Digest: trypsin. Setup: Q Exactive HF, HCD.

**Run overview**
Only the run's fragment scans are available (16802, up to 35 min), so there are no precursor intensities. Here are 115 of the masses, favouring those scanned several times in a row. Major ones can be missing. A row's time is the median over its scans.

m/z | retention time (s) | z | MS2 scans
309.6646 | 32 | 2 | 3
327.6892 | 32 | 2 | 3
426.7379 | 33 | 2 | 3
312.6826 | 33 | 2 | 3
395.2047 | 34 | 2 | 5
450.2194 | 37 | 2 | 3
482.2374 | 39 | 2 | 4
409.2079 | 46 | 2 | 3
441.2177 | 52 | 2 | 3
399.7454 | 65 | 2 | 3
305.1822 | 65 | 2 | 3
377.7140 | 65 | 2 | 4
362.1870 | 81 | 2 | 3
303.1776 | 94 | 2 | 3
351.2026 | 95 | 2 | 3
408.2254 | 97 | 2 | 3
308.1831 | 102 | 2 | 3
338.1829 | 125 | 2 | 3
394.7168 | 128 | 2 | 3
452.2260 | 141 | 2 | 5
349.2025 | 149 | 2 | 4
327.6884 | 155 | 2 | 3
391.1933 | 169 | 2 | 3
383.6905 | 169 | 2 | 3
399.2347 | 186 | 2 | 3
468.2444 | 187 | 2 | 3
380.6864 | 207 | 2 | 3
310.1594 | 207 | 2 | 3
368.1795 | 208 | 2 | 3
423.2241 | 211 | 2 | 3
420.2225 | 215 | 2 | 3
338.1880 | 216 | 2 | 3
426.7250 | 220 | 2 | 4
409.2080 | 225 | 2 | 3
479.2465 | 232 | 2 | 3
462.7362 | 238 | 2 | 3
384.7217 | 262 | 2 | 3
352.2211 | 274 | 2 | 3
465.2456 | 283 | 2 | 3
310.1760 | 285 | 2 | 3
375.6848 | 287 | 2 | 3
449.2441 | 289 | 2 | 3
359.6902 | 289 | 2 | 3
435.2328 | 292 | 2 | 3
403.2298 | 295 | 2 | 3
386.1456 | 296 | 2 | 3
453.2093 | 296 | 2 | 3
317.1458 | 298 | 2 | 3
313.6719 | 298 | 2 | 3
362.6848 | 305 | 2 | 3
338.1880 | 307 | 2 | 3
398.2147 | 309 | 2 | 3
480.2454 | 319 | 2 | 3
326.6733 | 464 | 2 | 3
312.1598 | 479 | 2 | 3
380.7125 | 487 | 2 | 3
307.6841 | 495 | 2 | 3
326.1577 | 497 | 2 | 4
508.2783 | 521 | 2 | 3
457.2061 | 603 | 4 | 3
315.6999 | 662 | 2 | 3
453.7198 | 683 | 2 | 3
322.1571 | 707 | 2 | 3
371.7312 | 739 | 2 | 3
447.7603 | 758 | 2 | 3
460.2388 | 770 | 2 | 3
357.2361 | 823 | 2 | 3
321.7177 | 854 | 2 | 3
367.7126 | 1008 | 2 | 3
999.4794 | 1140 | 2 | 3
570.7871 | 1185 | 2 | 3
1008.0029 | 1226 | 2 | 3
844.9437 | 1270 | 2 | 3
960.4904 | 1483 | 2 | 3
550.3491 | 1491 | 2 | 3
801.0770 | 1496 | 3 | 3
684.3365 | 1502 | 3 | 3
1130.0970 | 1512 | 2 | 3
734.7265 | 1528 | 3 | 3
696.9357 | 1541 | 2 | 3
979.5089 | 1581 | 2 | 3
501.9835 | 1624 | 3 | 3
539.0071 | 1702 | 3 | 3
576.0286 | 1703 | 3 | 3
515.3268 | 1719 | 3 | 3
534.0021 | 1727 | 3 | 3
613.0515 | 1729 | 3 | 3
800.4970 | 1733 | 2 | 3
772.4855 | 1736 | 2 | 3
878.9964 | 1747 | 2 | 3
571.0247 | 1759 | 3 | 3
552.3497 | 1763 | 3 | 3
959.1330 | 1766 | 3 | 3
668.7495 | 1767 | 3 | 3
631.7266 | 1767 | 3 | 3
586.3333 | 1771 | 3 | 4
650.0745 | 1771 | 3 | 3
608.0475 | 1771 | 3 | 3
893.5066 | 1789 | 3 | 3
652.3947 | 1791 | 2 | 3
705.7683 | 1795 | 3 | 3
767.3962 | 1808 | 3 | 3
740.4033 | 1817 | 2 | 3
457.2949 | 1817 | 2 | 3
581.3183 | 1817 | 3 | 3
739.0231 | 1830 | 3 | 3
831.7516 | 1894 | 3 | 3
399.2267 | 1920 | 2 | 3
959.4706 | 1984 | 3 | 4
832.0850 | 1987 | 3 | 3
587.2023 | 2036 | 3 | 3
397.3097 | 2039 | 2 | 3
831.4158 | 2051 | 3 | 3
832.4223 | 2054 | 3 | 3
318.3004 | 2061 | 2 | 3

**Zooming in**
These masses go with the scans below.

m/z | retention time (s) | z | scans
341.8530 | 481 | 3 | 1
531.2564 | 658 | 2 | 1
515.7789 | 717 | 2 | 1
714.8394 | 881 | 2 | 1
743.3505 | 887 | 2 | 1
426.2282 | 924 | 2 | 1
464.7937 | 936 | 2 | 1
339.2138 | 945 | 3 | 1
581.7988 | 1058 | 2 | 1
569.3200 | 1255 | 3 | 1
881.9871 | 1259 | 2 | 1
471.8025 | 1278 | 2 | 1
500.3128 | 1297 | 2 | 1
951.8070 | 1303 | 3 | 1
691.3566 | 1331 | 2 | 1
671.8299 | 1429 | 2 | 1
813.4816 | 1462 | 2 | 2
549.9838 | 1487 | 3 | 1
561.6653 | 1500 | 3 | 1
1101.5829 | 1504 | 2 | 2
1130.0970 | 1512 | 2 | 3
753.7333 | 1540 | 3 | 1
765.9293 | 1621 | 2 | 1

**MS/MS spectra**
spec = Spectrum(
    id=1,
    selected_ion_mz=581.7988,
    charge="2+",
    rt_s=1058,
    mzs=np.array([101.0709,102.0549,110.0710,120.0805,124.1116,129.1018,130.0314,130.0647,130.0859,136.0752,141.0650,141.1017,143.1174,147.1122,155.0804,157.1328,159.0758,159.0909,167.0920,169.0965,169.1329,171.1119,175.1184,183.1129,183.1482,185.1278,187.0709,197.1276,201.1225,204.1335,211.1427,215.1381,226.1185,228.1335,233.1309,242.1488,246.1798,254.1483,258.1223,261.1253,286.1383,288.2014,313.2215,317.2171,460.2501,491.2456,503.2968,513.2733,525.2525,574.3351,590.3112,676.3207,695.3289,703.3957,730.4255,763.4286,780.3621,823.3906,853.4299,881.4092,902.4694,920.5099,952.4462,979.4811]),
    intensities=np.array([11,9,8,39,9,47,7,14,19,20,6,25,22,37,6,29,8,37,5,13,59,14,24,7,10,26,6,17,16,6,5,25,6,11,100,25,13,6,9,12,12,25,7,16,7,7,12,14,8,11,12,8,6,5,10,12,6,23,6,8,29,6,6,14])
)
Peak identities:
- y1 +K, 147.1122
- y2 +V, 246.1798
- y3 +A, 317.2171
- y4 +W, 503.2968
- y5 +A, 574.3351
- y7 +GV, 730.4255
- y9 +GD, 902.4694
- b2 +M(ox)I, 261.1253
- y1-H2O, 129.1018
- y1-NH3, 130.0859
- b2-CH4SO, 197.1276
- b3-CH4SO, 254.1483
- a2, 233.1309
- internal GVA, 228.1335
- internal IGD, 286.1383
- immonium W, 159.0909
Top candidate: M(ox)IGDGVAWAVK
Confidence: 99%

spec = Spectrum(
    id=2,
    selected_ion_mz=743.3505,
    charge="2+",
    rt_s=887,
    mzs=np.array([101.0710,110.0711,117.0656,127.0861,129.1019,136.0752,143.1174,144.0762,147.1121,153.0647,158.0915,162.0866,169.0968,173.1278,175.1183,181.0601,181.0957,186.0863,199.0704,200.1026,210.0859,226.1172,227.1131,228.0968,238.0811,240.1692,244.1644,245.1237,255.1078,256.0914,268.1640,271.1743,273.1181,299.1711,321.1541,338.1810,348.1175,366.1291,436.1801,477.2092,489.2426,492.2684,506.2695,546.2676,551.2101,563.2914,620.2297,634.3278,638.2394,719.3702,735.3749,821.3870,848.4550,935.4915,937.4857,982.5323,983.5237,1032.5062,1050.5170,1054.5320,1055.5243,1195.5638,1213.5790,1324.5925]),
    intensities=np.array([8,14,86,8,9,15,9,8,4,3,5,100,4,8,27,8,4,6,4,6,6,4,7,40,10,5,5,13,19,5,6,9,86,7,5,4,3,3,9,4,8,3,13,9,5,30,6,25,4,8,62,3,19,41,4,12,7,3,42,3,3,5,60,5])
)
Peak identities:
- y1 +R, 175.1183
- y2 +Y, 338.1810
- y4 +PA, 506.2695
- y5 +G, 563.2914
- y6 +A, 634.3278
- y7 +T, 735.3749
- y8 +I, 848.4550
- y9 +S, 935.4915
- y10 +D, 1050.5170
- y11 +Y, 1213.5790
- b2 +(cam)-SQ, 273.1181
- b3 +Y, 436.1801
- b4 +D, 551.2101
- b5 +S, 638.2394
- y1-NH3, 158.0915
- y2-NH3, 321.1541
- y4-NH3, 489.2426
- y5-NH3, 546.2676
- y10-H2O, 1032.5062
- y11-H2O, 1195.5638
- b2-H2O, 255.1078
- b2-NH3, 256.0914
- b5-H2O, 620.2297
- a1, 117.0656
- a2, 245.1237
- internal PA, 169.0968
- internal AGP, 226.1172
- internal YDS-H2O, 348.1175
- internal YDS, 366.1291
- immonium Q, 101.0710
- immonium Y, 136.0752
Top candidate: (cam)-SQYDSITAGPAYR
Confidence: 70%

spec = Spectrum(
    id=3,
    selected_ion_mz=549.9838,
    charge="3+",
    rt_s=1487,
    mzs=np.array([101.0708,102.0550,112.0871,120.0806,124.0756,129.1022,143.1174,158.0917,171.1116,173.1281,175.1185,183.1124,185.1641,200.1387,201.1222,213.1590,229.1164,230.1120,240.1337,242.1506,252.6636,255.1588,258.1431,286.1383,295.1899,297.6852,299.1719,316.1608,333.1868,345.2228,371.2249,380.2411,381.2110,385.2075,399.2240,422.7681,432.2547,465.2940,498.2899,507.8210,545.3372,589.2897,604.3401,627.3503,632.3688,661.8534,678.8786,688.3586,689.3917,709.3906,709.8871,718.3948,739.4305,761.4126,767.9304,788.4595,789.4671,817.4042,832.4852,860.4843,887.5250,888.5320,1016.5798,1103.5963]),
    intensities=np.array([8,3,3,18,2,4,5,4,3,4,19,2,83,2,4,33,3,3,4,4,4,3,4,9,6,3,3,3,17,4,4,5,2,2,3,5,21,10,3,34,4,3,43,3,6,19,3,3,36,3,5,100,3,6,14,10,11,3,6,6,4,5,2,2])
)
Peak identities: no ion series assigned
Top candidate: no confident match

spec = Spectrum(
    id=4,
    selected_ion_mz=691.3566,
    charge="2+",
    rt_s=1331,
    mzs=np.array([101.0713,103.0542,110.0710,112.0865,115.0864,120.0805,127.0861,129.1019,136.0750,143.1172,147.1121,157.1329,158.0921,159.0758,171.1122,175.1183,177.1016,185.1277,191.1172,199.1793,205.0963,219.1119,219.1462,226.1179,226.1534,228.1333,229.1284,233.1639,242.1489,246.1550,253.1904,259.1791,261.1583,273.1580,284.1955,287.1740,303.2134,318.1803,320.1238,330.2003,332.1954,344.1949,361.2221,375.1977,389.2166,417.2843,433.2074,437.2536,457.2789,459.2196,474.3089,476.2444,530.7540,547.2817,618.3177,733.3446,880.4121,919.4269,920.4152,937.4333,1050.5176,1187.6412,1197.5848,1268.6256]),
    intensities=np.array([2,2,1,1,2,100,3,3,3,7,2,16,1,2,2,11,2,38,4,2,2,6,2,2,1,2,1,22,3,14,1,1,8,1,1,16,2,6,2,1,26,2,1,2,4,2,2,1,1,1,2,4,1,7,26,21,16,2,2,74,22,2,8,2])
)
Peak identities:
- y1 +R, 175.1183
- y2 +A, 246.1550
- y3 +E, 375.1977
- y4 +T, 476.2444
- y5 +A, 547.2817
- y6 +A, 618.3177
- y7 +D, 733.3446
- y8 +F, 880.4121
- y9 +G, 937.4333
- y10 +L, 1050.5176
- y11 +F, 1197.5848
- y12 +A, 1268.6256
- b2 +LA, 185.1277
- b3 +F, 332.1954
- y1-NH3, 158.0921
- y2-NH3, 229.1284
- y4-NH3, 459.2196
- y9-H2O, 919.4269
- y9-NH3, 920.4152
- a2, 157.1329
- internal LG-CO, 143.1172
- internal LG, 171.1122
- internal GF-CO, 177.1016
- internal AF-CO, 191.1172
- internal GF, 205.0963
- internal AF, 219.1119
- internal FL-CO, 233.1639
- internal FL, 261.1583
- internal FLG, 318.1803
- internal GFD, 320.1238
- internal AFLG, 389.2166
- internal LGFD, 433.2074
- immonium R-NH3, 112.0865
- immonium F, 120.0805
Top candidate: LAFLGFDAATEAR
Confidence: 99%

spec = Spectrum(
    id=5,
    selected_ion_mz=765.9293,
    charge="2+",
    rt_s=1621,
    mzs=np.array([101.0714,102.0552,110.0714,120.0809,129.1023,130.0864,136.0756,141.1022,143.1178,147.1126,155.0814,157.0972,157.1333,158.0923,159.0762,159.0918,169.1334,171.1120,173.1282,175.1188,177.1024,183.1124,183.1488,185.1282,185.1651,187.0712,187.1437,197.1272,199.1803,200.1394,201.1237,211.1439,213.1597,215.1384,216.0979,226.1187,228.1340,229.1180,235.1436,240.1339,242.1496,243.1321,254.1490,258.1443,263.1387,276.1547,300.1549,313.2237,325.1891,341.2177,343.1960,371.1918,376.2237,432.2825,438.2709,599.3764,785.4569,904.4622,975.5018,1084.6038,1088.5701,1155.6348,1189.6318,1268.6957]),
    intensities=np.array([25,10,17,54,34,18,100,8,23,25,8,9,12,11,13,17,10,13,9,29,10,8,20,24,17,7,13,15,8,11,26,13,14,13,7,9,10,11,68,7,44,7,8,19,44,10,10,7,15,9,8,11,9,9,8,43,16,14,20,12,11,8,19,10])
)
Peak identities:
- y1 +K, 147.1126
- y2 +E, 276.1547
- y5 +PLL, 599.3764
- y6 +W, 785.4569
- y9 +ADI, 1084.6038
- y10 +A, 1155.6348
- b2 +YV, 263.1387
- b3 +L, 376.2237
- y1-H2O, 129.1023
- y1-NH3, 130.0864
- y2-H2O, 258.1443
- a2, 235.1436
- internal ADI, 300.1549
- internal LAAD, 371.1918
- immonium E, 102.0552
- immonium Y, 136.0756
- immonium W, 159.0918
Top candidate: YVLAADIWPLLEK
Confidence: 99%

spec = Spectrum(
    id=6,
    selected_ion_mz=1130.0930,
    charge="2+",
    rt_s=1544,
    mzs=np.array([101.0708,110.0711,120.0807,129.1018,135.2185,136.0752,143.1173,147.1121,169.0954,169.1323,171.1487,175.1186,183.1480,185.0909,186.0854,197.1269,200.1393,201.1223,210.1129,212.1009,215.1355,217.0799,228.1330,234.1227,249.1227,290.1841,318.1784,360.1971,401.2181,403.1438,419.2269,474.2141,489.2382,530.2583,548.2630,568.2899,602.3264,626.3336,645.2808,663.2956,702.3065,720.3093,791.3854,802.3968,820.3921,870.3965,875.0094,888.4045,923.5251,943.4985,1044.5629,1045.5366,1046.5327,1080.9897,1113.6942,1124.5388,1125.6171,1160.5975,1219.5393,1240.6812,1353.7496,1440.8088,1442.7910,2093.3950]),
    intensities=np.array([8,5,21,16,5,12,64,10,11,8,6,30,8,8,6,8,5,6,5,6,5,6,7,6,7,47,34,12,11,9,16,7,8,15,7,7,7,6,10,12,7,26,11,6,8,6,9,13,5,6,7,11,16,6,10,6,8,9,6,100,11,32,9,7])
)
Peak identities:
- y1 +R, 175.1186
- y3 +AN, 360.1971
- y4 +E, 489.2382
- y5 +I, 602.3264
- y8 +VIE, 943.4985
- y9 +T, 1044.5629
- y11 +PV, 1240.6812
- y12 +I, 1353.7496
- y13 +S, 1440.8088
- b2 +(cam)-IF, 318.1784
- b3 +T, 419.2269
- b4 +E, 548.2630
- b5 +D, 663.2956
- b6 +G, 720.3093
- y10-H2O, 1125.6171
- b3-H2O, 401.2181
- b4-H2O, 530.2583
- b5-H2O, 645.2808
- b6-H2O, 702.3065
- b8-H2O, 888.4045
- a1, 143.1173
- a2, 290.1841
- internal PV-CO, 169.1323
- internal AN, 186.0854
- internal PV, 197.1269
- internal SI, 201.1223
- internal FT, 249.1227
- internal TEDG, 403.1438
- immonium F, 120.0807
Top candidate: (cam)-IFTEDGVSIPVTVIEIEANR
Confidence: 70%

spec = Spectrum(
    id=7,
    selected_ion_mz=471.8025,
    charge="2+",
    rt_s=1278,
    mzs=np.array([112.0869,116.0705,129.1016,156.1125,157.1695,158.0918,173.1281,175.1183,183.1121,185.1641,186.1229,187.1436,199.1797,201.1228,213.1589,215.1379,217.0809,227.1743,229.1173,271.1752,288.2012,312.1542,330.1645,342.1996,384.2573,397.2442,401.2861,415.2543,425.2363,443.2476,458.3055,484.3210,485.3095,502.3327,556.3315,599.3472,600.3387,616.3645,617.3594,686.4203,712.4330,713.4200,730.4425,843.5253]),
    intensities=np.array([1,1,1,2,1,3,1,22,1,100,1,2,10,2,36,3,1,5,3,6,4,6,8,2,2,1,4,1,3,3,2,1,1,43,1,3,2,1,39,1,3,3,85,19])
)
Peak identities:
- y1 +R, 175.1183
- y2 +L, 288.2012
- y3 +L, 401.2861
- y4 +T, 502.3327
- y5 +D, 617.3594
- y6 +L, 730.4425
- y7 +L, 843.5253
- b2 +VL, 213.1589
- y1-NH3, 158.0918
- y2-NH3, 271.1752
- y3-NH3, 384.2573
- y4-H2O, 484.3210
- y4-NH3, 485.3095
- y5-H2O, 599.3472
- y5-NH3, 600.3387
- y6-H2O, 712.4330
- y6-NH3, 713.4200
- a2, 185.1641
- internal TL-CO, 187.1436
- internal LL-CO, 199.1797
- internal LD-CO, 201.1228
- internal TL, 215.1379
- internal DT, 217.0809
- internal LL, 227.1743
- internal LD, 229.1173
- internal LDT-H2O, 312.1542
- internal LDT, 330.1645
- internal LLD, 342.1996
- internal LLDT, 443.2476
- immonium R-NH3, 112.0869
Top candidate: VLLDTLLR
Confidence: 99%

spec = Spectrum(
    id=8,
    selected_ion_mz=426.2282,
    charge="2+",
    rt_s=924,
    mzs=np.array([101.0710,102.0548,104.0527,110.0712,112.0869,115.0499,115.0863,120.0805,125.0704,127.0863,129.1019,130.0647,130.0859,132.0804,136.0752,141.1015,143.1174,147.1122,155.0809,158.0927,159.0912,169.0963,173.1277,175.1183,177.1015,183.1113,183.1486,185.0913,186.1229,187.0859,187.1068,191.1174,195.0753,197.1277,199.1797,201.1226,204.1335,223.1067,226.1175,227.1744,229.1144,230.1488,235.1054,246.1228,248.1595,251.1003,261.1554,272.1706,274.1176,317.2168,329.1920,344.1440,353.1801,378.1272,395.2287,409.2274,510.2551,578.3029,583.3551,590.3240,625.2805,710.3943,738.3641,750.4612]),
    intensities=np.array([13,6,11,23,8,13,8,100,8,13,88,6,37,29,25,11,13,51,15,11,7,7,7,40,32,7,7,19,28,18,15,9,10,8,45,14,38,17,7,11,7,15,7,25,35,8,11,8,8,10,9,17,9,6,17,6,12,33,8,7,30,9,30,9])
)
Peak identities:
- y1 +K, 147.1122
- y2 +T, 248.1595
- y3 +F, 395.2287
- y4 +D, 510.2551
- y5 +D, 625.2805
- y6 +L, 738.3641
- b2 +IL, 227.1744
- y1-H2O, 129.1019
- y1-NH3, 130.0859
- y2-H2O, 230.1488
- a2, 199.1797
- internal LDD, 344.1440
- internal DDF, 378.1272
- immonium F, 120.0805
Top candidate: ILDDFTK
Confidence: 99%

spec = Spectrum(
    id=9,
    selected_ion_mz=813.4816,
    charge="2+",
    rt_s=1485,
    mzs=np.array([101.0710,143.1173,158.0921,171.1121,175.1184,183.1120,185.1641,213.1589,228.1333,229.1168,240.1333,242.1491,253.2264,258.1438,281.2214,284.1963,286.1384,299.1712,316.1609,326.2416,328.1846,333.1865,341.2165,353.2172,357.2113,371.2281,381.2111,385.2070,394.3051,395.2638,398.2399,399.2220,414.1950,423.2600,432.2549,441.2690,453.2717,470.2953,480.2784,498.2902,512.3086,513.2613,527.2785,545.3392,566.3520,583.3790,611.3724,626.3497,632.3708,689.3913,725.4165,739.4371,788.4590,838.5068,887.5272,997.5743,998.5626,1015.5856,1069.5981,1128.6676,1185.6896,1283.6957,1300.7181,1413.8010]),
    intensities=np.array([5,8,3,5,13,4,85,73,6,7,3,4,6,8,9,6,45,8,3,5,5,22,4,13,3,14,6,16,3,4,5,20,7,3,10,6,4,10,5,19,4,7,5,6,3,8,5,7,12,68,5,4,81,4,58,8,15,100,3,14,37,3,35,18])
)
Peak identities:
- y1 +R, 175.1184
- y3 +GT, 333.1865
- y4 +V, 432.2549
- y5 +L, 545.3392
- y6 +S, 632.3708
- y7 +G, 689.3913
- y8 +V, 788.4590
- y9 +V, 887.5272
- y10 +Q, 1015.5856
- y11 +I, 1128.6676
- y12 +G, 1185.6896
- y13 +D, 1300.7181
- y14 +L, 1413.8010
- b2 +LV, 213.1589
- b3 +L, 326.2416
- b4 +D, 441.2690
- b5 +G, 498.2902
- b6 +I, 611.3724
- b7 +Q, 739.4371
- b8 +V, 838.5068
- y1-NH3, 158.0921
- y3-NH3, 316.1609
- y10-H2O, 997.5743
- y10-NH3, 998.5626
- y13-NH3, 1283.6957
- b4-H2O, 423.2600
- b5-H2O, 480.2784
- a2, 185.1641
- a5, 470.2953
- a6, 583.3790
- internal GI-CO, 143.1173
- internal GI, 171.1121
- internal QV, 228.1333
- internal LD, 229.1168
- internal GSL-H2O, 240.1333
- internal IQ, 242.1491
- internal GSL, 258.1438
- internal LDG, 286.1384
- internal GIQ, 299.1712
- internal VLD, 328.1846
- internal IQV, 341.2165
- internal VGSL, 357.2113
- internal LVGT, 371.2281
- internal VLDG, 385.2070
- internal GIQV, 398.2399
- internal LDGI, 399.2220
- internal DGIQ, 414.1950
- immonium Q, 101.0710
Top candidate: LVLDGIQVVGSLVGTR
Confidence: 99%

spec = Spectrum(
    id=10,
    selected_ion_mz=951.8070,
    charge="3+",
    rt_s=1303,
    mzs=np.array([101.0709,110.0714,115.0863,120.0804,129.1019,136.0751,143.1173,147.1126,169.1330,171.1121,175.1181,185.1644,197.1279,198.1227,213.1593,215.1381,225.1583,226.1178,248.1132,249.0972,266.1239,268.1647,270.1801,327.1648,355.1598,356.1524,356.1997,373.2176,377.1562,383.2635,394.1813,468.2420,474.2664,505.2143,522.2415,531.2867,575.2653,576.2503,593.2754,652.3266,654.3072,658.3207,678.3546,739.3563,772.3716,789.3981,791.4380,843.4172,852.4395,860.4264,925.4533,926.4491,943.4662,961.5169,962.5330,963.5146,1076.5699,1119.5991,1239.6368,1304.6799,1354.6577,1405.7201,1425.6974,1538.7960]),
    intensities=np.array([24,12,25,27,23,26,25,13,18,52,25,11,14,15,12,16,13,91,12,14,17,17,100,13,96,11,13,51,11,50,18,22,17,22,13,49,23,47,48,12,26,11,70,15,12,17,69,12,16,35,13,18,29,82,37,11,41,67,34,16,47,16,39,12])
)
Peak identities:
- y1 +R, 175.1181
- y3 +PT, 373.2176
- y4 +T, 474.2664
- y5 +G, 531.2867
- y6 +F, 678.3546
- y7 +I, 791.4380
- y10 +DGI, 1076.5699
- y11 +Y, 1239.6368
- y12 +D, 1354.6577
- y13 +A, 1425.6974
- b2 +QH, 266.1239
- b3 +Q, 394.1813
- b4 +Q, 522.2415
- b5 +A, 593.2754
- b7 +PV, 789.3981
- b8 +A, 860.4264
- b12^2, 658.3207
- b2-H2O, 248.1132
- b2-NH3, 249.0972
- b3-NH3, 377.1562
- b4-NH3, 505.2143
- b5-H2O, 575.2653
- b5-NH3, 576.2503
- b7-NH3, 772.3716
- b9-H2O, 943.4662
- a1, 101.0709
- internal VA-CO, 143.1173
- internal PV-CO, 169.1330
- internal VA, 171.1121
- internal PV, 197.1279
- internal PQ-CO, 198.1227
- internal PQ, 226.1178
- internal APV, 268.1647
- internal TPQ, 327.1648
- internal PQE, 355.1598
- internal PQEL, 468.2420
- internal PQELAD, 654.3072
- immonium H, 110.0714
- immonium F, 120.0804
- immonium Y, 136.0751
Top candidate: QHQQAPVATPQELADYDGIIFGTPTR
Confidence: 99%

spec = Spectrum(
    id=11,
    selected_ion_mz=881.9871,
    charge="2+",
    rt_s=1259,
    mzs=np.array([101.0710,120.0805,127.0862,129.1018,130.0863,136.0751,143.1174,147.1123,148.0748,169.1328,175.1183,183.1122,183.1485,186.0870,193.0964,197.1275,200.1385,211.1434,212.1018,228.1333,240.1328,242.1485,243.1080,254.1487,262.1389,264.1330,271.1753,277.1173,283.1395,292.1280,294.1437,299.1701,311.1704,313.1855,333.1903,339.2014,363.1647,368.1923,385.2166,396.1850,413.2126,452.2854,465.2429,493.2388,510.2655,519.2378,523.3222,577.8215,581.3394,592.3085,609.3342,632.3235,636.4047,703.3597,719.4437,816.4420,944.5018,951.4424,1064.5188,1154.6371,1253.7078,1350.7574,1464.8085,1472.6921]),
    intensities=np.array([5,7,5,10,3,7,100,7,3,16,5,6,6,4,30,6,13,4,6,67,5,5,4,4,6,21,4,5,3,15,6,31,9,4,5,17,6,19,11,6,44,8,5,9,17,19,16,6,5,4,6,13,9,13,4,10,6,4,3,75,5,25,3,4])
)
Peak identities:
- y1 +K, 147.1123
- y2 +D, 262.1389
- y5 +GAE, 519.2378
- y6 +I, 632.3235
- y7 +A, 703.3597
- y8 +L, 816.4420
- y9 +Q, 944.5018
- y11 +PL, 1154.6371
- y11^2, 577.8215
- y12 +V, 1253.7078
- y13 +P, 1350.7574
- y14 +N, 1464.8085
- b2 +(cam)-LG, 228.1333
- b3 +A, 299.1701
- b4 +N, 413.2126
- b5 +P, 510.2655
- b6 +V, 609.3342
- y1-H2O, 129.1018
- y1-NH3, 130.0863
- b4-NH3, 396.1850
- b5-NH3, 493.2388
- b6-NH3, 592.3085
- a1, 143.1174
- a2, 200.1385
- a3, 271.1753
- a4, 385.2166
- a6, 581.3394
- internal PV-CO, 169.1328
- internal PL-CO, 183.1485
- internal AN, 186.0870
- internal PV, 197.1275
- internal PL, 211.1434
- internal NP, 212.1018
- internal LQ, 242.1485
- internal GAN, 243.1080
- internal ANP, 283.1395
- internal NPV, 311.1704
- internal QLA, 313.1855
- internal PLQ, 339.2014
- internal PLQL, 452.2854
- internal PLQLA, 523.3222
- internal PLQLAI, 636.4047
- immonium Q, 101.0710
Top candidate: (cam)-LGANPVPLQLAIGAEDK
Confidence: 65%

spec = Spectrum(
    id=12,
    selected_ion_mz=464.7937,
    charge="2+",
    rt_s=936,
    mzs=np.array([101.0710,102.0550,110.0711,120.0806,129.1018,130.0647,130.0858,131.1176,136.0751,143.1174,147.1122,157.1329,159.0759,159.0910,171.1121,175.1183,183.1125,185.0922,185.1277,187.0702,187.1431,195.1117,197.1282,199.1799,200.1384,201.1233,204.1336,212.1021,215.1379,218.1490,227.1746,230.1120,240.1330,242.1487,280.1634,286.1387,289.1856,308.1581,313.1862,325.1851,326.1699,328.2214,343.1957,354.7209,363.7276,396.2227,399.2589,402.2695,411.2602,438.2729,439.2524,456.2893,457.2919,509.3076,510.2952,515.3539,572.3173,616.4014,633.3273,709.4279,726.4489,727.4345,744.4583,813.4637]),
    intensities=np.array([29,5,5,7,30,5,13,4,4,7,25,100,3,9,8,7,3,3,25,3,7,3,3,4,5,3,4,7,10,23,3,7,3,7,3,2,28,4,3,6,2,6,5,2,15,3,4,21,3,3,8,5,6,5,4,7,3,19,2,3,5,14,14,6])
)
Peak identities:
- y1 +K, 147.1122
- y2 +A, 218.1490
- y3 +A, 289.1856
- y4 +L, 402.2695
- y5 +I, 515.3539
- y6 +T, 616.4014
- y7 +Q, 744.4583
- b2 +AL, 185.1277
- b3 +Q, 313.1862
- y1-H2O, 129.1018
- y1-NH3, 130.0858
- y2-H2O, 200.1384
- y2-NH3, 201.1233
- y7-H2O, 726.4489
- y7-NH3, 727.4345
- y7-H2O^2, 363.7276
- b4-H2O, 396.2227
- b5-H2O, 509.3076
- b5-NH3, 510.2952
- a2, 157.1329
- internal TI-CO, 187.1431
- internal TI-H2O, 197.1282
- internal IL-CO, 199.1799
- internal QT-H2O, 212.1021
- internal TI, 215.1379
- internal IL, 227.1746
- internal QT, 230.1120
- internal LQ, 242.1487
- internal LQT-H2O, 325.1851
- internal TIL, 328.2214
- internal LQT, 343.1957
- internal TILA, 399.2589
- immonium Q, 101.0710
Top candidate: ALQTILAAK
Confidence: 99%

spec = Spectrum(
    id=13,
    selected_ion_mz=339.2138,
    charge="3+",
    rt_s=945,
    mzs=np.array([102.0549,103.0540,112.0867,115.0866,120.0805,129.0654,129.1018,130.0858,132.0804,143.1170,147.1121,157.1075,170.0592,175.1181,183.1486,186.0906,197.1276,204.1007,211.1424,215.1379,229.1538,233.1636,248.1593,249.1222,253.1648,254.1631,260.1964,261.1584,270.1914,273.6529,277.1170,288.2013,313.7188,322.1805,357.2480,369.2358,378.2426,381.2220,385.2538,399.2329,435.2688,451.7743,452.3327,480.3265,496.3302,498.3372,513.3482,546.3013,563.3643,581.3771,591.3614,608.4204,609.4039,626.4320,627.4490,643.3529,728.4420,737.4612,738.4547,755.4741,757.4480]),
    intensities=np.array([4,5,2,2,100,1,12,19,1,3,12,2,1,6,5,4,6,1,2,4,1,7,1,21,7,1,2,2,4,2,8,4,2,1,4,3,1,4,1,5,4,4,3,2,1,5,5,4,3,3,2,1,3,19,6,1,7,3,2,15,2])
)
Peak identities:
- y1 +K, 147.1121
- y2 +I, 260.1964
- y3 +P, 357.2480
- y4 +R, 513.3482
- y5 +I, 626.4320
- y5^2, 313.7188
- y6 +E, 755.4741
- y6^2, 378.2426
- y7^2 +F, 451.7743
- b2 +IF, 261.1584
- y1-H2O, 129.1018
- y1-NH3, 130.0858
- y5-NH3, 609.4039
- y6-H2O, 737.4612
- y6-NH3, 738.4547
- y6-H2O^2, 369.2358
- a2, 233.1636
- internal PI-CO, 183.1486
- internal PI, 211.1424
- internal FE-CO, 249.1222
- internal IR, 270.1914
- internal FE, 277.1170
- internal EIR-H2O, 381.2220
- internal EIR, 399.2329
- internal IRPI, 480.3265
- internal FEIR, 546.3013
- immonium E, 102.0549
- immonium R-NH3, 112.0867
- immonium F, 120.0805
Top candidate: IFEIRPIK
Confidence: 99%

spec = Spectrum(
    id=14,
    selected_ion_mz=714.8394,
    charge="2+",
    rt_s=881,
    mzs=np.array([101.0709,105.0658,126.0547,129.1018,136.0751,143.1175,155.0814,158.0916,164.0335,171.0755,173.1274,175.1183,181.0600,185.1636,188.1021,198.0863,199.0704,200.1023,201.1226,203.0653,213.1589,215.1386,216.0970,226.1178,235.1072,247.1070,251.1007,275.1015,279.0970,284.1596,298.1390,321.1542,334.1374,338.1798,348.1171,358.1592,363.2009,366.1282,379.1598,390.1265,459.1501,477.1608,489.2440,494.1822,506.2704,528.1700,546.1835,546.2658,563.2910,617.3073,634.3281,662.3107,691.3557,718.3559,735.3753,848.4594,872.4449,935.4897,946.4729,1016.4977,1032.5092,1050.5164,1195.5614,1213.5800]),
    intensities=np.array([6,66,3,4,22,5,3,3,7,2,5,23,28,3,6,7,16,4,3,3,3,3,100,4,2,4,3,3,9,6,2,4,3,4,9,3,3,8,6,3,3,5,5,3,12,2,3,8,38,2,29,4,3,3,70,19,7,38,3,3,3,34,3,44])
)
Peak identities:
- y1 +R, 175.1183
- y2 +Y, 338.1798
- y4 +PA, 506.2704
- y5 +G, 563.2910
- y6 +A, 634.3281
- y7 +T, 735.3753
- y8 +I, 848.4594
- y9 +S, 935.4897
- y10 +D, 1050.5164
- y11 +Y, 1213.5800
- b2 +SQ, 216.0970
- b3 +Y, 379.1598
- b4 +D, 494.1822
- y1-NH3, 158.0916
- y2-NH3, 321.1542
- y4-NH3, 489.2440
- y5-NH3, 546.2658
- y6-NH3, 617.3073
- y7-NH3, 718.3559
- y10-H2O, 1032.5092
- y11-H2O, 1195.5614
- y12-H2O^2, 662.3107
- b2-H2O, 198.0863
- b2-NH3, 199.0704
- b4-NH3, 477.1608
- a2, 188.1021
- internal GP, 155.0814
- internal SI-CO, 173.1274
- internal SI, 201.1226
- internal DS, 203.0653
- internal IT, 215.1386
- internal AGP, 226.1178
- internal AY, 235.1072
- internal YD-CO, 251.1007
- internal YD, 279.0970
- internal YDS-H2O, 348.1171
- internal YDS, 366.1282
- immonium Q, 101.0709
- immonium Y, 136.0751
Top candidate: SQYDSITAGPAYR
Confidence: 99%

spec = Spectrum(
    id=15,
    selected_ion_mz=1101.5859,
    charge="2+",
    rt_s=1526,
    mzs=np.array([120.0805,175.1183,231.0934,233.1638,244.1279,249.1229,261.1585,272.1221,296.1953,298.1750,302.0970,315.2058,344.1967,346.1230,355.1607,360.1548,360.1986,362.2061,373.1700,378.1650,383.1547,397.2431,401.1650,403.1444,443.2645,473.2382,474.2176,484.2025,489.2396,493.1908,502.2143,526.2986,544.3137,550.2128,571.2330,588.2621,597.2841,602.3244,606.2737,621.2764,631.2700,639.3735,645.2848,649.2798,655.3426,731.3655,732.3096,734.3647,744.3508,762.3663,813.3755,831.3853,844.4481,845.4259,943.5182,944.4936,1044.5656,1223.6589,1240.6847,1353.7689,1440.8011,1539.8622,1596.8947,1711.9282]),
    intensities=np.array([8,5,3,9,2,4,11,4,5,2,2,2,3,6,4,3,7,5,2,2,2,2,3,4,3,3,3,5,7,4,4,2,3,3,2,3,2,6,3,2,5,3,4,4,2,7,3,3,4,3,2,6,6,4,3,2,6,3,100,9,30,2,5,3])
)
Peak identities:
- y1 +R, 175.1183
- y3 +AN, 360.1986
- y4 +E, 489.2396
- y5 +I, 602.3244
- y6 +E, 731.3655
- y7 +I, 844.4481
- y8 +V, 943.5182
- y9 +T, 1044.5656
- y11 +PV, 1240.6847
- y12 +I, 1353.7689
- y13 +S, 1440.8011
- y14 +V, 1539.8622
- y15 +G, 1596.8947
- y16 +D, 1711.9282
- b2 +IF, 261.1585
- b3 +T, 362.2061
- b5 +ED, 606.2737
- b7 +GV, 762.3663
- y11-NH3, 1223.6589
- b3-H2O, 344.1967
- b4-H2O, 473.2382
- b5-H2O, 588.2621
- b6-H2O, 645.2848
- b7-H2O, 744.3508
- b8-H2O, 831.3853
- a2, 233.1638
- a7, 734.3647
- internal GVS, 244.1279
- internal FT, 249.1229
- internal DGV, 272.1221
- internal SIP, 298.1750
- internal EDG, 302.0970
- internal TED, 346.1230
- internal FTE-H2O, 360.1548
- internal FTE, 378.1650
- internal VSIP, 397.2431
- internal EDGV, 401.1650
- internal TEDG, 403.1444
- internal FTED, 493.1908
- internal PVTVIE, 639.3735
- immonium F, 120.0805
Top candidate: IFTEDGVSIPVTVIEIEANR
Confidence: 99%

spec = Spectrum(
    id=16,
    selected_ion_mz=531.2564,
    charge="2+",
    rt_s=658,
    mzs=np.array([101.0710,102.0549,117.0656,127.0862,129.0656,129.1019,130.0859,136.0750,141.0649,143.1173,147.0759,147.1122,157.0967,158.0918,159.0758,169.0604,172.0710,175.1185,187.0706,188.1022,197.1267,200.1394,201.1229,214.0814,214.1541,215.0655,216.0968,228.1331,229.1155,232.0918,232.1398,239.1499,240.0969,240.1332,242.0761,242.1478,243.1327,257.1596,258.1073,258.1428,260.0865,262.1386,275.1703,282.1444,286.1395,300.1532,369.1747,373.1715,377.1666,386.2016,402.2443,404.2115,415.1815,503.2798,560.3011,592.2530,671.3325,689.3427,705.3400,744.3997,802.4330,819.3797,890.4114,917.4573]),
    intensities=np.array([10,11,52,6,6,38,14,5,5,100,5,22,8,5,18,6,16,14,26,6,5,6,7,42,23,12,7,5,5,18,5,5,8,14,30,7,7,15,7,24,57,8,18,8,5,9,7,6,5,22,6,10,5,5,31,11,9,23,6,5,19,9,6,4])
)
Peak identities:
- y1 +K, 147.1122
- y2 +Q, 275.1703
- y3 +E, 404.2115
- y4 +V, 503.2798
- y5 +G, 560.3011
- y6 +E, 689.3427
- y7 +L, 802.4330
- y8 +D, 917.4573
- b2 +(cam)-SD, 260.0865
- b3 +L, 373.1715
- y1-H2O, 129.1019
- y1-NH3, 130.0859
- y2-H2O, 257.1596
- y2-NH3, 258.1428
- y3-H2O, 386.2016
- y6-H2O, 671.3325
- b2-H2O, 242.0761
- a1, 117.0656
- a2, 232.0918
- internal LEG-H2O, 282.1444
- internal EGV, 286.1395
- internal LEG, 300.1532
- internal DLEG, 415.1815
- immonium Q, 101.0710
- immonium E, 102.0549
Top candidate: (cam)-SDLEGVEQK
Confidence: 85%

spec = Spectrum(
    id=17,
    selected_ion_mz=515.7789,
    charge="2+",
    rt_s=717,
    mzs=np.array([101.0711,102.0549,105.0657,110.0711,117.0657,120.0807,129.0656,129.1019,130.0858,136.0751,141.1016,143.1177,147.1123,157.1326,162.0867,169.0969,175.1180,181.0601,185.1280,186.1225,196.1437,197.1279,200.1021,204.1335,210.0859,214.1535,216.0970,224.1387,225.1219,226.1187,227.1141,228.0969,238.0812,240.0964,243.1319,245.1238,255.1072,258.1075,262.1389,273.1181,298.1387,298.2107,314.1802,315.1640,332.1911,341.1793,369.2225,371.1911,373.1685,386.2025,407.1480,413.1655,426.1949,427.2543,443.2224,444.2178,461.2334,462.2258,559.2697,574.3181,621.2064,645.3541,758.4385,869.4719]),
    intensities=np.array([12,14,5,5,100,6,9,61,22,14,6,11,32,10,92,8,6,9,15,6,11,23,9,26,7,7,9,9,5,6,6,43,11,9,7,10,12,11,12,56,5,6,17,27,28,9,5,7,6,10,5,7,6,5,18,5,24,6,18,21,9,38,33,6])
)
Peak identities:
- y1 +K, 147.1123
- y2 +G, 204.1335
- y3 +Q, 332.1911
- y4 +E, 461.2334
- y5 +I, 574.3181
- y6 +A, 645.3541
- y7 +L, 758.4385
- b2 +(cam)-SQ, 273.1181
- b3 +L, 386.2025
- y1-H2O, 129.1019
- y1-NH3, 130.0858
- y2-H2O, 186.1225
- y3-H2O, 314.1802
- y3-NH3, 315.1640
- y4-H2O, 443.2224
- y8-NH3, 869.4719
- b2-H2O, 255.1072
- a1, 117.0657
- a2, 245.1238
- internal LA-CO, 157.1326
- internal LA, 185.1280
- internal IE-H2O, 225.1219
- internal EQ-H2O, 240.0964
- internal IE, 243.1319
- internal EQ, 258.1075
- internal LAI, 298.2107
- internal IEQ, 371.1911
- internal LAIE, 427.2543
- immonium Q, 101.0711
- immonium E, 102.0549
Top candidate: (cam)-SQLAIEQGK
Confidence: 75%

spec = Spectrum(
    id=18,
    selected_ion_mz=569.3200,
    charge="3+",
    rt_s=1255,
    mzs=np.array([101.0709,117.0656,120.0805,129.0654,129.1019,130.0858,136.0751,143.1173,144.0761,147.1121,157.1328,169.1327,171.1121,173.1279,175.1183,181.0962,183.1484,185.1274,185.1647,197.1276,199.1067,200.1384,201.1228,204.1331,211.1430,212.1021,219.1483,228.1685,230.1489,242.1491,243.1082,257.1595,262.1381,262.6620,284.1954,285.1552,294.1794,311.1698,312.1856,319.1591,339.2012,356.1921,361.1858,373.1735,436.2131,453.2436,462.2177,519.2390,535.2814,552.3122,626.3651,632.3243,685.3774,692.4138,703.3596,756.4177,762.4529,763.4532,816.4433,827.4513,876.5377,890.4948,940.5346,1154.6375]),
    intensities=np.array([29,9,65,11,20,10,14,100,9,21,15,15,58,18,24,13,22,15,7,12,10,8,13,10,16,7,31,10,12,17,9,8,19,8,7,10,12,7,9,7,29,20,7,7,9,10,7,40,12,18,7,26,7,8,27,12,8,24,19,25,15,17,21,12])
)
Peak identities:
- y1 +K, 147.1121
- y2 +D, 262.1381
- y4 +AE, 462.2177
- y5 +G, 519.2390
- y6 +I, 632.3243
- y7 +A, 703.3596
- y8 +L, 816.4433
- y11 +PLQ, 1154.6375
- b2 +LG, 171.1121
- b3 +A, 242.1491
- b4 +N, 356.1921
- b5 +P, 453.2436
- b6 +V, 552.3122
- b8 +PL, 762.4529
- y1-H2O, 129.1019
- y1-NH3, 130.0858
- y3-H2O, 373.1735
- b5-NH3, 436.2131
- b6-NH3, 535.2814
- a2, 143.1173
- internal GA, 129.0654
- internal LA-CO, 157.1328
- internal PV-CO, 169.1327
- internal PL-CO, 183.1484
- internal LA, 185.1274
- internal PV, 197.1276
- internal PL, 211.1430
- internal NP, 212.1021
- internal GAN, 243.1082
- internal PVP, 294.1794
- internal NPV, 311.1698
- internal PLQ, 339.2012
- immonium Q, 101.0709
Top candidate: LGANPVPLQLAIGAEDK
Confidence: 99%

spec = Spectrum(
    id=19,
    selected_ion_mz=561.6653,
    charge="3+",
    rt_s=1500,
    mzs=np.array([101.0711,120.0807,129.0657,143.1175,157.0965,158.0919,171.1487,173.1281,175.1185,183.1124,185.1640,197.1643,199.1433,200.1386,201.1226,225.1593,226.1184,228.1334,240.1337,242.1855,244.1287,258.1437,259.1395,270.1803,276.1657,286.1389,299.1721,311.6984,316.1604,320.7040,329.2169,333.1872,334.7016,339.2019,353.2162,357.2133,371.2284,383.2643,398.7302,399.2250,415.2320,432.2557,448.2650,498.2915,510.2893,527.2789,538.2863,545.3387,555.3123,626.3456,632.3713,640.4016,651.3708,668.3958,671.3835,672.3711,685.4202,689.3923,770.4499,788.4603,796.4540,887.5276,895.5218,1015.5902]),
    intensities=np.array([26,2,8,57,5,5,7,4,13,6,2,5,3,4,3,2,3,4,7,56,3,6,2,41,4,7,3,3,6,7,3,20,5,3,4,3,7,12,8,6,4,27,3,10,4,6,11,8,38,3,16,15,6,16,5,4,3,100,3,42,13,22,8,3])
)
Relative to scan 9, this peptide measures about 57.03 Da heavier. The peaks in common include that scan's y3, y4, y5, y6, y7, y8, y9 and y10. Moved by the same mass: scan 9's b2 to 270.1803, b3 to 383.2643, b4 to 498.2915, b5 to 555.3123, b6 to 668.3958.
Peak identities:
- y1 +R, 175.1185
- y2 +T, 276.1657
- y3 +G, 333.1872
- y4 +V, 432.2557
- y5 +L, 545.3387
- y6 +S, 632.3713
- y7 +G, 689.3923
- y8 +V, 788.4603
- y9 +V, 887.5276
- y10 +Q, 1015.5902
- b2 +(cam)-LV, 270.1803
- b3 +L, 383.2643
- b4 +D, 498.2915
- b5 +G, 555.3123
- b6 +I, 668.3958
- b7 +Q, 796.4540
- b8 +V, 895.5218
- y1-NH3, 158.0919
- y2-NH3, 259.1395
- y3-NH3, 316.1604
- y4-NH3, 415.2320
- y7-H2O, 671.3835
- y7-NH3, 672.3711
- y8-H2O, 770.4499
- a1, 143.1175
- a2, 242.1855
- a6, 640.4016
- internal VG, 157.0965
- internal VV-CO, 171.1487
- internal SL-CO, 173.1281
- internal SL-H2O, 183.1124
- internal VV, 199.1433
- internal QV-CO, 200.1386
- internal SL, 201.1226
- internal VGS-H2O, 226.1184
- internal QV, 228.1334
- internal GSL-H2O, 240.1337
- internal VGS, 244.1287
- internal GSL, 258.1437
- internal LDG, 286.1389
- internal GIQ, 299.1721
- internal VGSL, 357.2133
- internal LVGT, 371.2284
- internal LDGI, 399.2250
- immonium Q, 101.0711
Top candidate: (cam)-LVLDGIQVVGSLVGTR
Confidence: 65%

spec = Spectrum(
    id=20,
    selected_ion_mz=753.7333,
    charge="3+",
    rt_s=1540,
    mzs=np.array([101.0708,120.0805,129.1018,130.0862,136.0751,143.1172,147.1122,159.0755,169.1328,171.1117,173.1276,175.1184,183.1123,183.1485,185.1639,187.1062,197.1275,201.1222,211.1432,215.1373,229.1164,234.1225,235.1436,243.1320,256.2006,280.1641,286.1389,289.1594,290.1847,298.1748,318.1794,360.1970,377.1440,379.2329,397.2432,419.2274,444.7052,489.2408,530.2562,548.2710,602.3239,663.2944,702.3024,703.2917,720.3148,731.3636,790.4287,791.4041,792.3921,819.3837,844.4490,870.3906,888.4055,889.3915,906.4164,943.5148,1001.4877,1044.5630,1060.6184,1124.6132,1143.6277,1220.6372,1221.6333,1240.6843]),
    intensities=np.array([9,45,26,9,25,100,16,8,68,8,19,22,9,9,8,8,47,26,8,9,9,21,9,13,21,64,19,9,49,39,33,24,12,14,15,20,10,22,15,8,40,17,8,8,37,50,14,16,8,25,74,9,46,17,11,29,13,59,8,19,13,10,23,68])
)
Compared with scan 15, this peptide measures about 57.02 Da heavier. The peaks in common include that scan's y3, y4, y5, y6, y7, y8, y9 and y11. Moved by the same mass: that scan's b2 to 318.1794, b3 to 419.2274, b5 to 663.2944, b7 to 819.3837.
Peak identities:
- y1 +R, 175.1184
- y2 +N, 289.1594
- y3 +A, 360.1970
- y4 +E, 489.2408
- y5 +I, 602.3239
- y6 +E, 731.3636
- y7 +I, 844.4490
- y8 +V, 943.5148
- y9 +T, 1044.5630
- y10 +V, 1143.6277
- y11 +P, 1240.6843
- b1 +(cam)-I, 171.1117
- b2 +F, 318.1794
- b3 +T, 419.2274
- b4 +E, 548.2710
- b5 +D, 663.2944
- b6 +G, 720.3148
- b7 +V, 819.3837
- b8 +S, 906.4164
- y15-NH3^2, 790.4287
- b4-H2O, 530.2562
- b6-H2O, 702.3024
- b8-H2O, 888.4055
- b9-H2O, 1001.4877
- a1, 143.1172
- a2, 290.1847
- internal PV-CO, 169.1328
- internal SI-CO, 173.1276
- internal SI-H2O, 183.1123
- internal IP-CO, 183.1485
- internal VS, 187.1062
- internal PV, 197.1275
- internal SI, 201.1222
- internal IP, 211.1432
- internal IE-CO, 215.1373
- internal IE, 243.1320
- internal SIP-H2O, 280.1641
- internal SIP, 298.1748
- internal VSIP, 397.2432
- immonium F, 120.0805
Top candidate: (cam)-IFTEDGVSIPVTVIEIEANR
Confidence: 85%

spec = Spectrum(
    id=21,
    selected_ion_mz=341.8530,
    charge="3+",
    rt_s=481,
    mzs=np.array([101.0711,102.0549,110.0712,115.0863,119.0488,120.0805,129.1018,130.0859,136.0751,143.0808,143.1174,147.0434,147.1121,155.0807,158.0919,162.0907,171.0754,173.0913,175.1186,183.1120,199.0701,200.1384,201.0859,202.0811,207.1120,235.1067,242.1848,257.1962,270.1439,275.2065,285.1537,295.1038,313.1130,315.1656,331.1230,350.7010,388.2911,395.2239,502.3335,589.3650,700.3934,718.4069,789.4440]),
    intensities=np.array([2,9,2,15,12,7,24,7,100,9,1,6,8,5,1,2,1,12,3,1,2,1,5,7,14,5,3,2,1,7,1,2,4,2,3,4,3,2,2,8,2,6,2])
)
Peak identities:
- y1 +K, 147.1121
- y2 +K, 275.2065
- y3 +L, 388.2911
- y4 +N, 502.3335
- y5 +S, 589.3650
- y6 +E, 718.4069
- y7 +A, 789.4440
- y7^2, 395.2239
- b2 +YA, 235.1067
- y1-H2O, 129.1018
- y1-NH3, 130.0859
- y2-H2O, 257.1962
- y6-H2O, 700.3934
- y6-H2O^2, 350.7010
- a2, 207.1120
- internal AA-CO, 115.0863
- internal AA, 143.0808
- internal AE-CO, 173.0913
- internal AE, 201.0859
- internal SN, 202.0811
- internal LK, 242.1848
- internal ESN-H2O, 313.1130
- internal SNL, 315.1656
- internal ESN, 331.1230
- immonium E, 102.0549
- immonium Y, 136.0751
Top candidate: YAAESNLKK
Confidence: 99%

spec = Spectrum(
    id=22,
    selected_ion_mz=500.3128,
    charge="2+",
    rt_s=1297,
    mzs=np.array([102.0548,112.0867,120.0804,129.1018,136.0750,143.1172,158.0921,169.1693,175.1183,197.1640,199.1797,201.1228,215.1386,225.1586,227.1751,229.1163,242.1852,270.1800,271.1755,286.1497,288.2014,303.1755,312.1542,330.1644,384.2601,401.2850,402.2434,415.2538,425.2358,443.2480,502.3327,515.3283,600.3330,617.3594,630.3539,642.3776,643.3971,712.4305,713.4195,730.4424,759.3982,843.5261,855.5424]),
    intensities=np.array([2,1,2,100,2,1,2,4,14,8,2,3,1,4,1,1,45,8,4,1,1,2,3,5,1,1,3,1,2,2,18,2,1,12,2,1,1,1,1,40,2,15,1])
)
Against scan 7, the neutral mass is about 57.02 Da heavier. Recurring here: scan 7's y1, y2, y3, y4, y5, y6 and y7. Shifted by that mass: scan 7's b2 to 270.1800.
Peak identities:
- y1 +R, 175.1183
- y2 +L, 288.2014
- y3 +L, 401.2850
- y4 +T, 502.3327
- y5 +D, 617.3594
- y6 +L, 730.4424
- y7 +L, 843.5261
- b2 +(cam)-VL, 270.1800
- y1-NH3, 158.0921
- y2-NH3, 271.1755
- y3-NH3, 384.2601
- y5-NH3, 600.3330
- y6-NH3, 713.4195
- a1, 129.1018
- a2, 242.1852
- internal LL-CO, 199.1797
- internal LD-CO, 201.1228
- internal TL, 215.1386
- internal LL, 227.1751
- internal LD, 229.1163
- internal LDT-H2O, 312.1542
- internal LDT, 330.1644
- internal LLDT, 443.2480
- immonium R-NH3, 112.0867
Top candidate: (cam)-VLLDTLLR
Confidence: 90%

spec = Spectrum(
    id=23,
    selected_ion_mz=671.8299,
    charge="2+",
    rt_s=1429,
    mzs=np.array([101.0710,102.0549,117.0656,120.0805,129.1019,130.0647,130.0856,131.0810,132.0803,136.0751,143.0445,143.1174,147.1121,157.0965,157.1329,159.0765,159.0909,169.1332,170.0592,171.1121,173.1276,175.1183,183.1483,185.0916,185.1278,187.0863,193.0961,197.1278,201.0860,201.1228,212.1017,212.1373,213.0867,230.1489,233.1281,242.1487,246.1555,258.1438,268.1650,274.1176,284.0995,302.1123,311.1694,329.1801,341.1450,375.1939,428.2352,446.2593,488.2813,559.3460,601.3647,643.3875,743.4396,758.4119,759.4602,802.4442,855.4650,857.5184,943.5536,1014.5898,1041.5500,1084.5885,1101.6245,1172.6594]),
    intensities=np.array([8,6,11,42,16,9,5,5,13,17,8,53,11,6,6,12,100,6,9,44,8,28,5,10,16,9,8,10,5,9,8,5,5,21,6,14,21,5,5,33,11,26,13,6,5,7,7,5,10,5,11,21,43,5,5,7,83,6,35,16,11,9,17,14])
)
Peak identities:
- y1 +R, 175.1183
- y5, 643.3875
- y6 +D, 758.4119
- y7 +P, 855.4650
- y7^2, 428.2352
- y8 +W, 1041.5500
- b2 +DW, 302.1123
- b2-H2O, 284.0995
- a2, 274.1176
- internal PDQ, 341.1450
- immonium Q, 101.0710
- immonium W, 159.0909
Top candidate: DWWPDQLNLR
Confidence: 99%
Probably co-isolated: GIASASLAAILEAR/2 at m/z 671.89, with b2 171.1121, b3 242.1487, y2 246.1555, b4 329.1801, y4 488.2813, y5 601.3647, y7 743.4396, y9 943.5536, y10 1014.5898, y11 1101.6245, y12 1172.6594

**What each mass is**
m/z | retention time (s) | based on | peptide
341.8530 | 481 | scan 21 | YAAESNLKK
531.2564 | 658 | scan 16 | (cam)-SDLEGVEQK
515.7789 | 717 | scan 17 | (cam)-SQLAIEQGK (uncertain)
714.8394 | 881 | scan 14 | SQYDSITAGPAYR
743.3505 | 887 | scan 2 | (cam)-SQYDSITAGPAYR (uncertain)
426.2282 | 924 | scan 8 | ILDDFTK
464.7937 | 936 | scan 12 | ALQTILAAK
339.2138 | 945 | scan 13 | IFEIRPIK
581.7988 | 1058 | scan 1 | M(ox)IGDGVAWAVK
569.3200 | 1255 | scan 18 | LGANPVPLQLAIGAEDK
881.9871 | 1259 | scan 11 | (cam)-LGANPVPLQLAIGAEDK (uncertain)
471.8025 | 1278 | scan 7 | VLLDTLLR
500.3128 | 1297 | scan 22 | (cam)-VLLDTLLR
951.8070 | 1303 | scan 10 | QHQQAPVATPQELADYDGIIFGTPTR
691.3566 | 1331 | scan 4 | LAFLGFDAATEAR
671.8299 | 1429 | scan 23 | DWWPDQLNLR
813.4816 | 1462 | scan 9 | LVLDGIQVVGSLVGTR
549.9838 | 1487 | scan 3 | unlabelled
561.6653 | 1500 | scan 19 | (cam)-LVLDGIQVVGSLVGTR (uncertain)
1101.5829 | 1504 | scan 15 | IFTEDGVSIPVTVIEIEANR
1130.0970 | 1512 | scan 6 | (cam)-IFTEDGVSIPVTVIEIEANR (uncertain)
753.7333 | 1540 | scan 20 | (cam)-IFTEDGVSIPVTVIEIEANR
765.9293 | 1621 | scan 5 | YVLAADIWPLLEK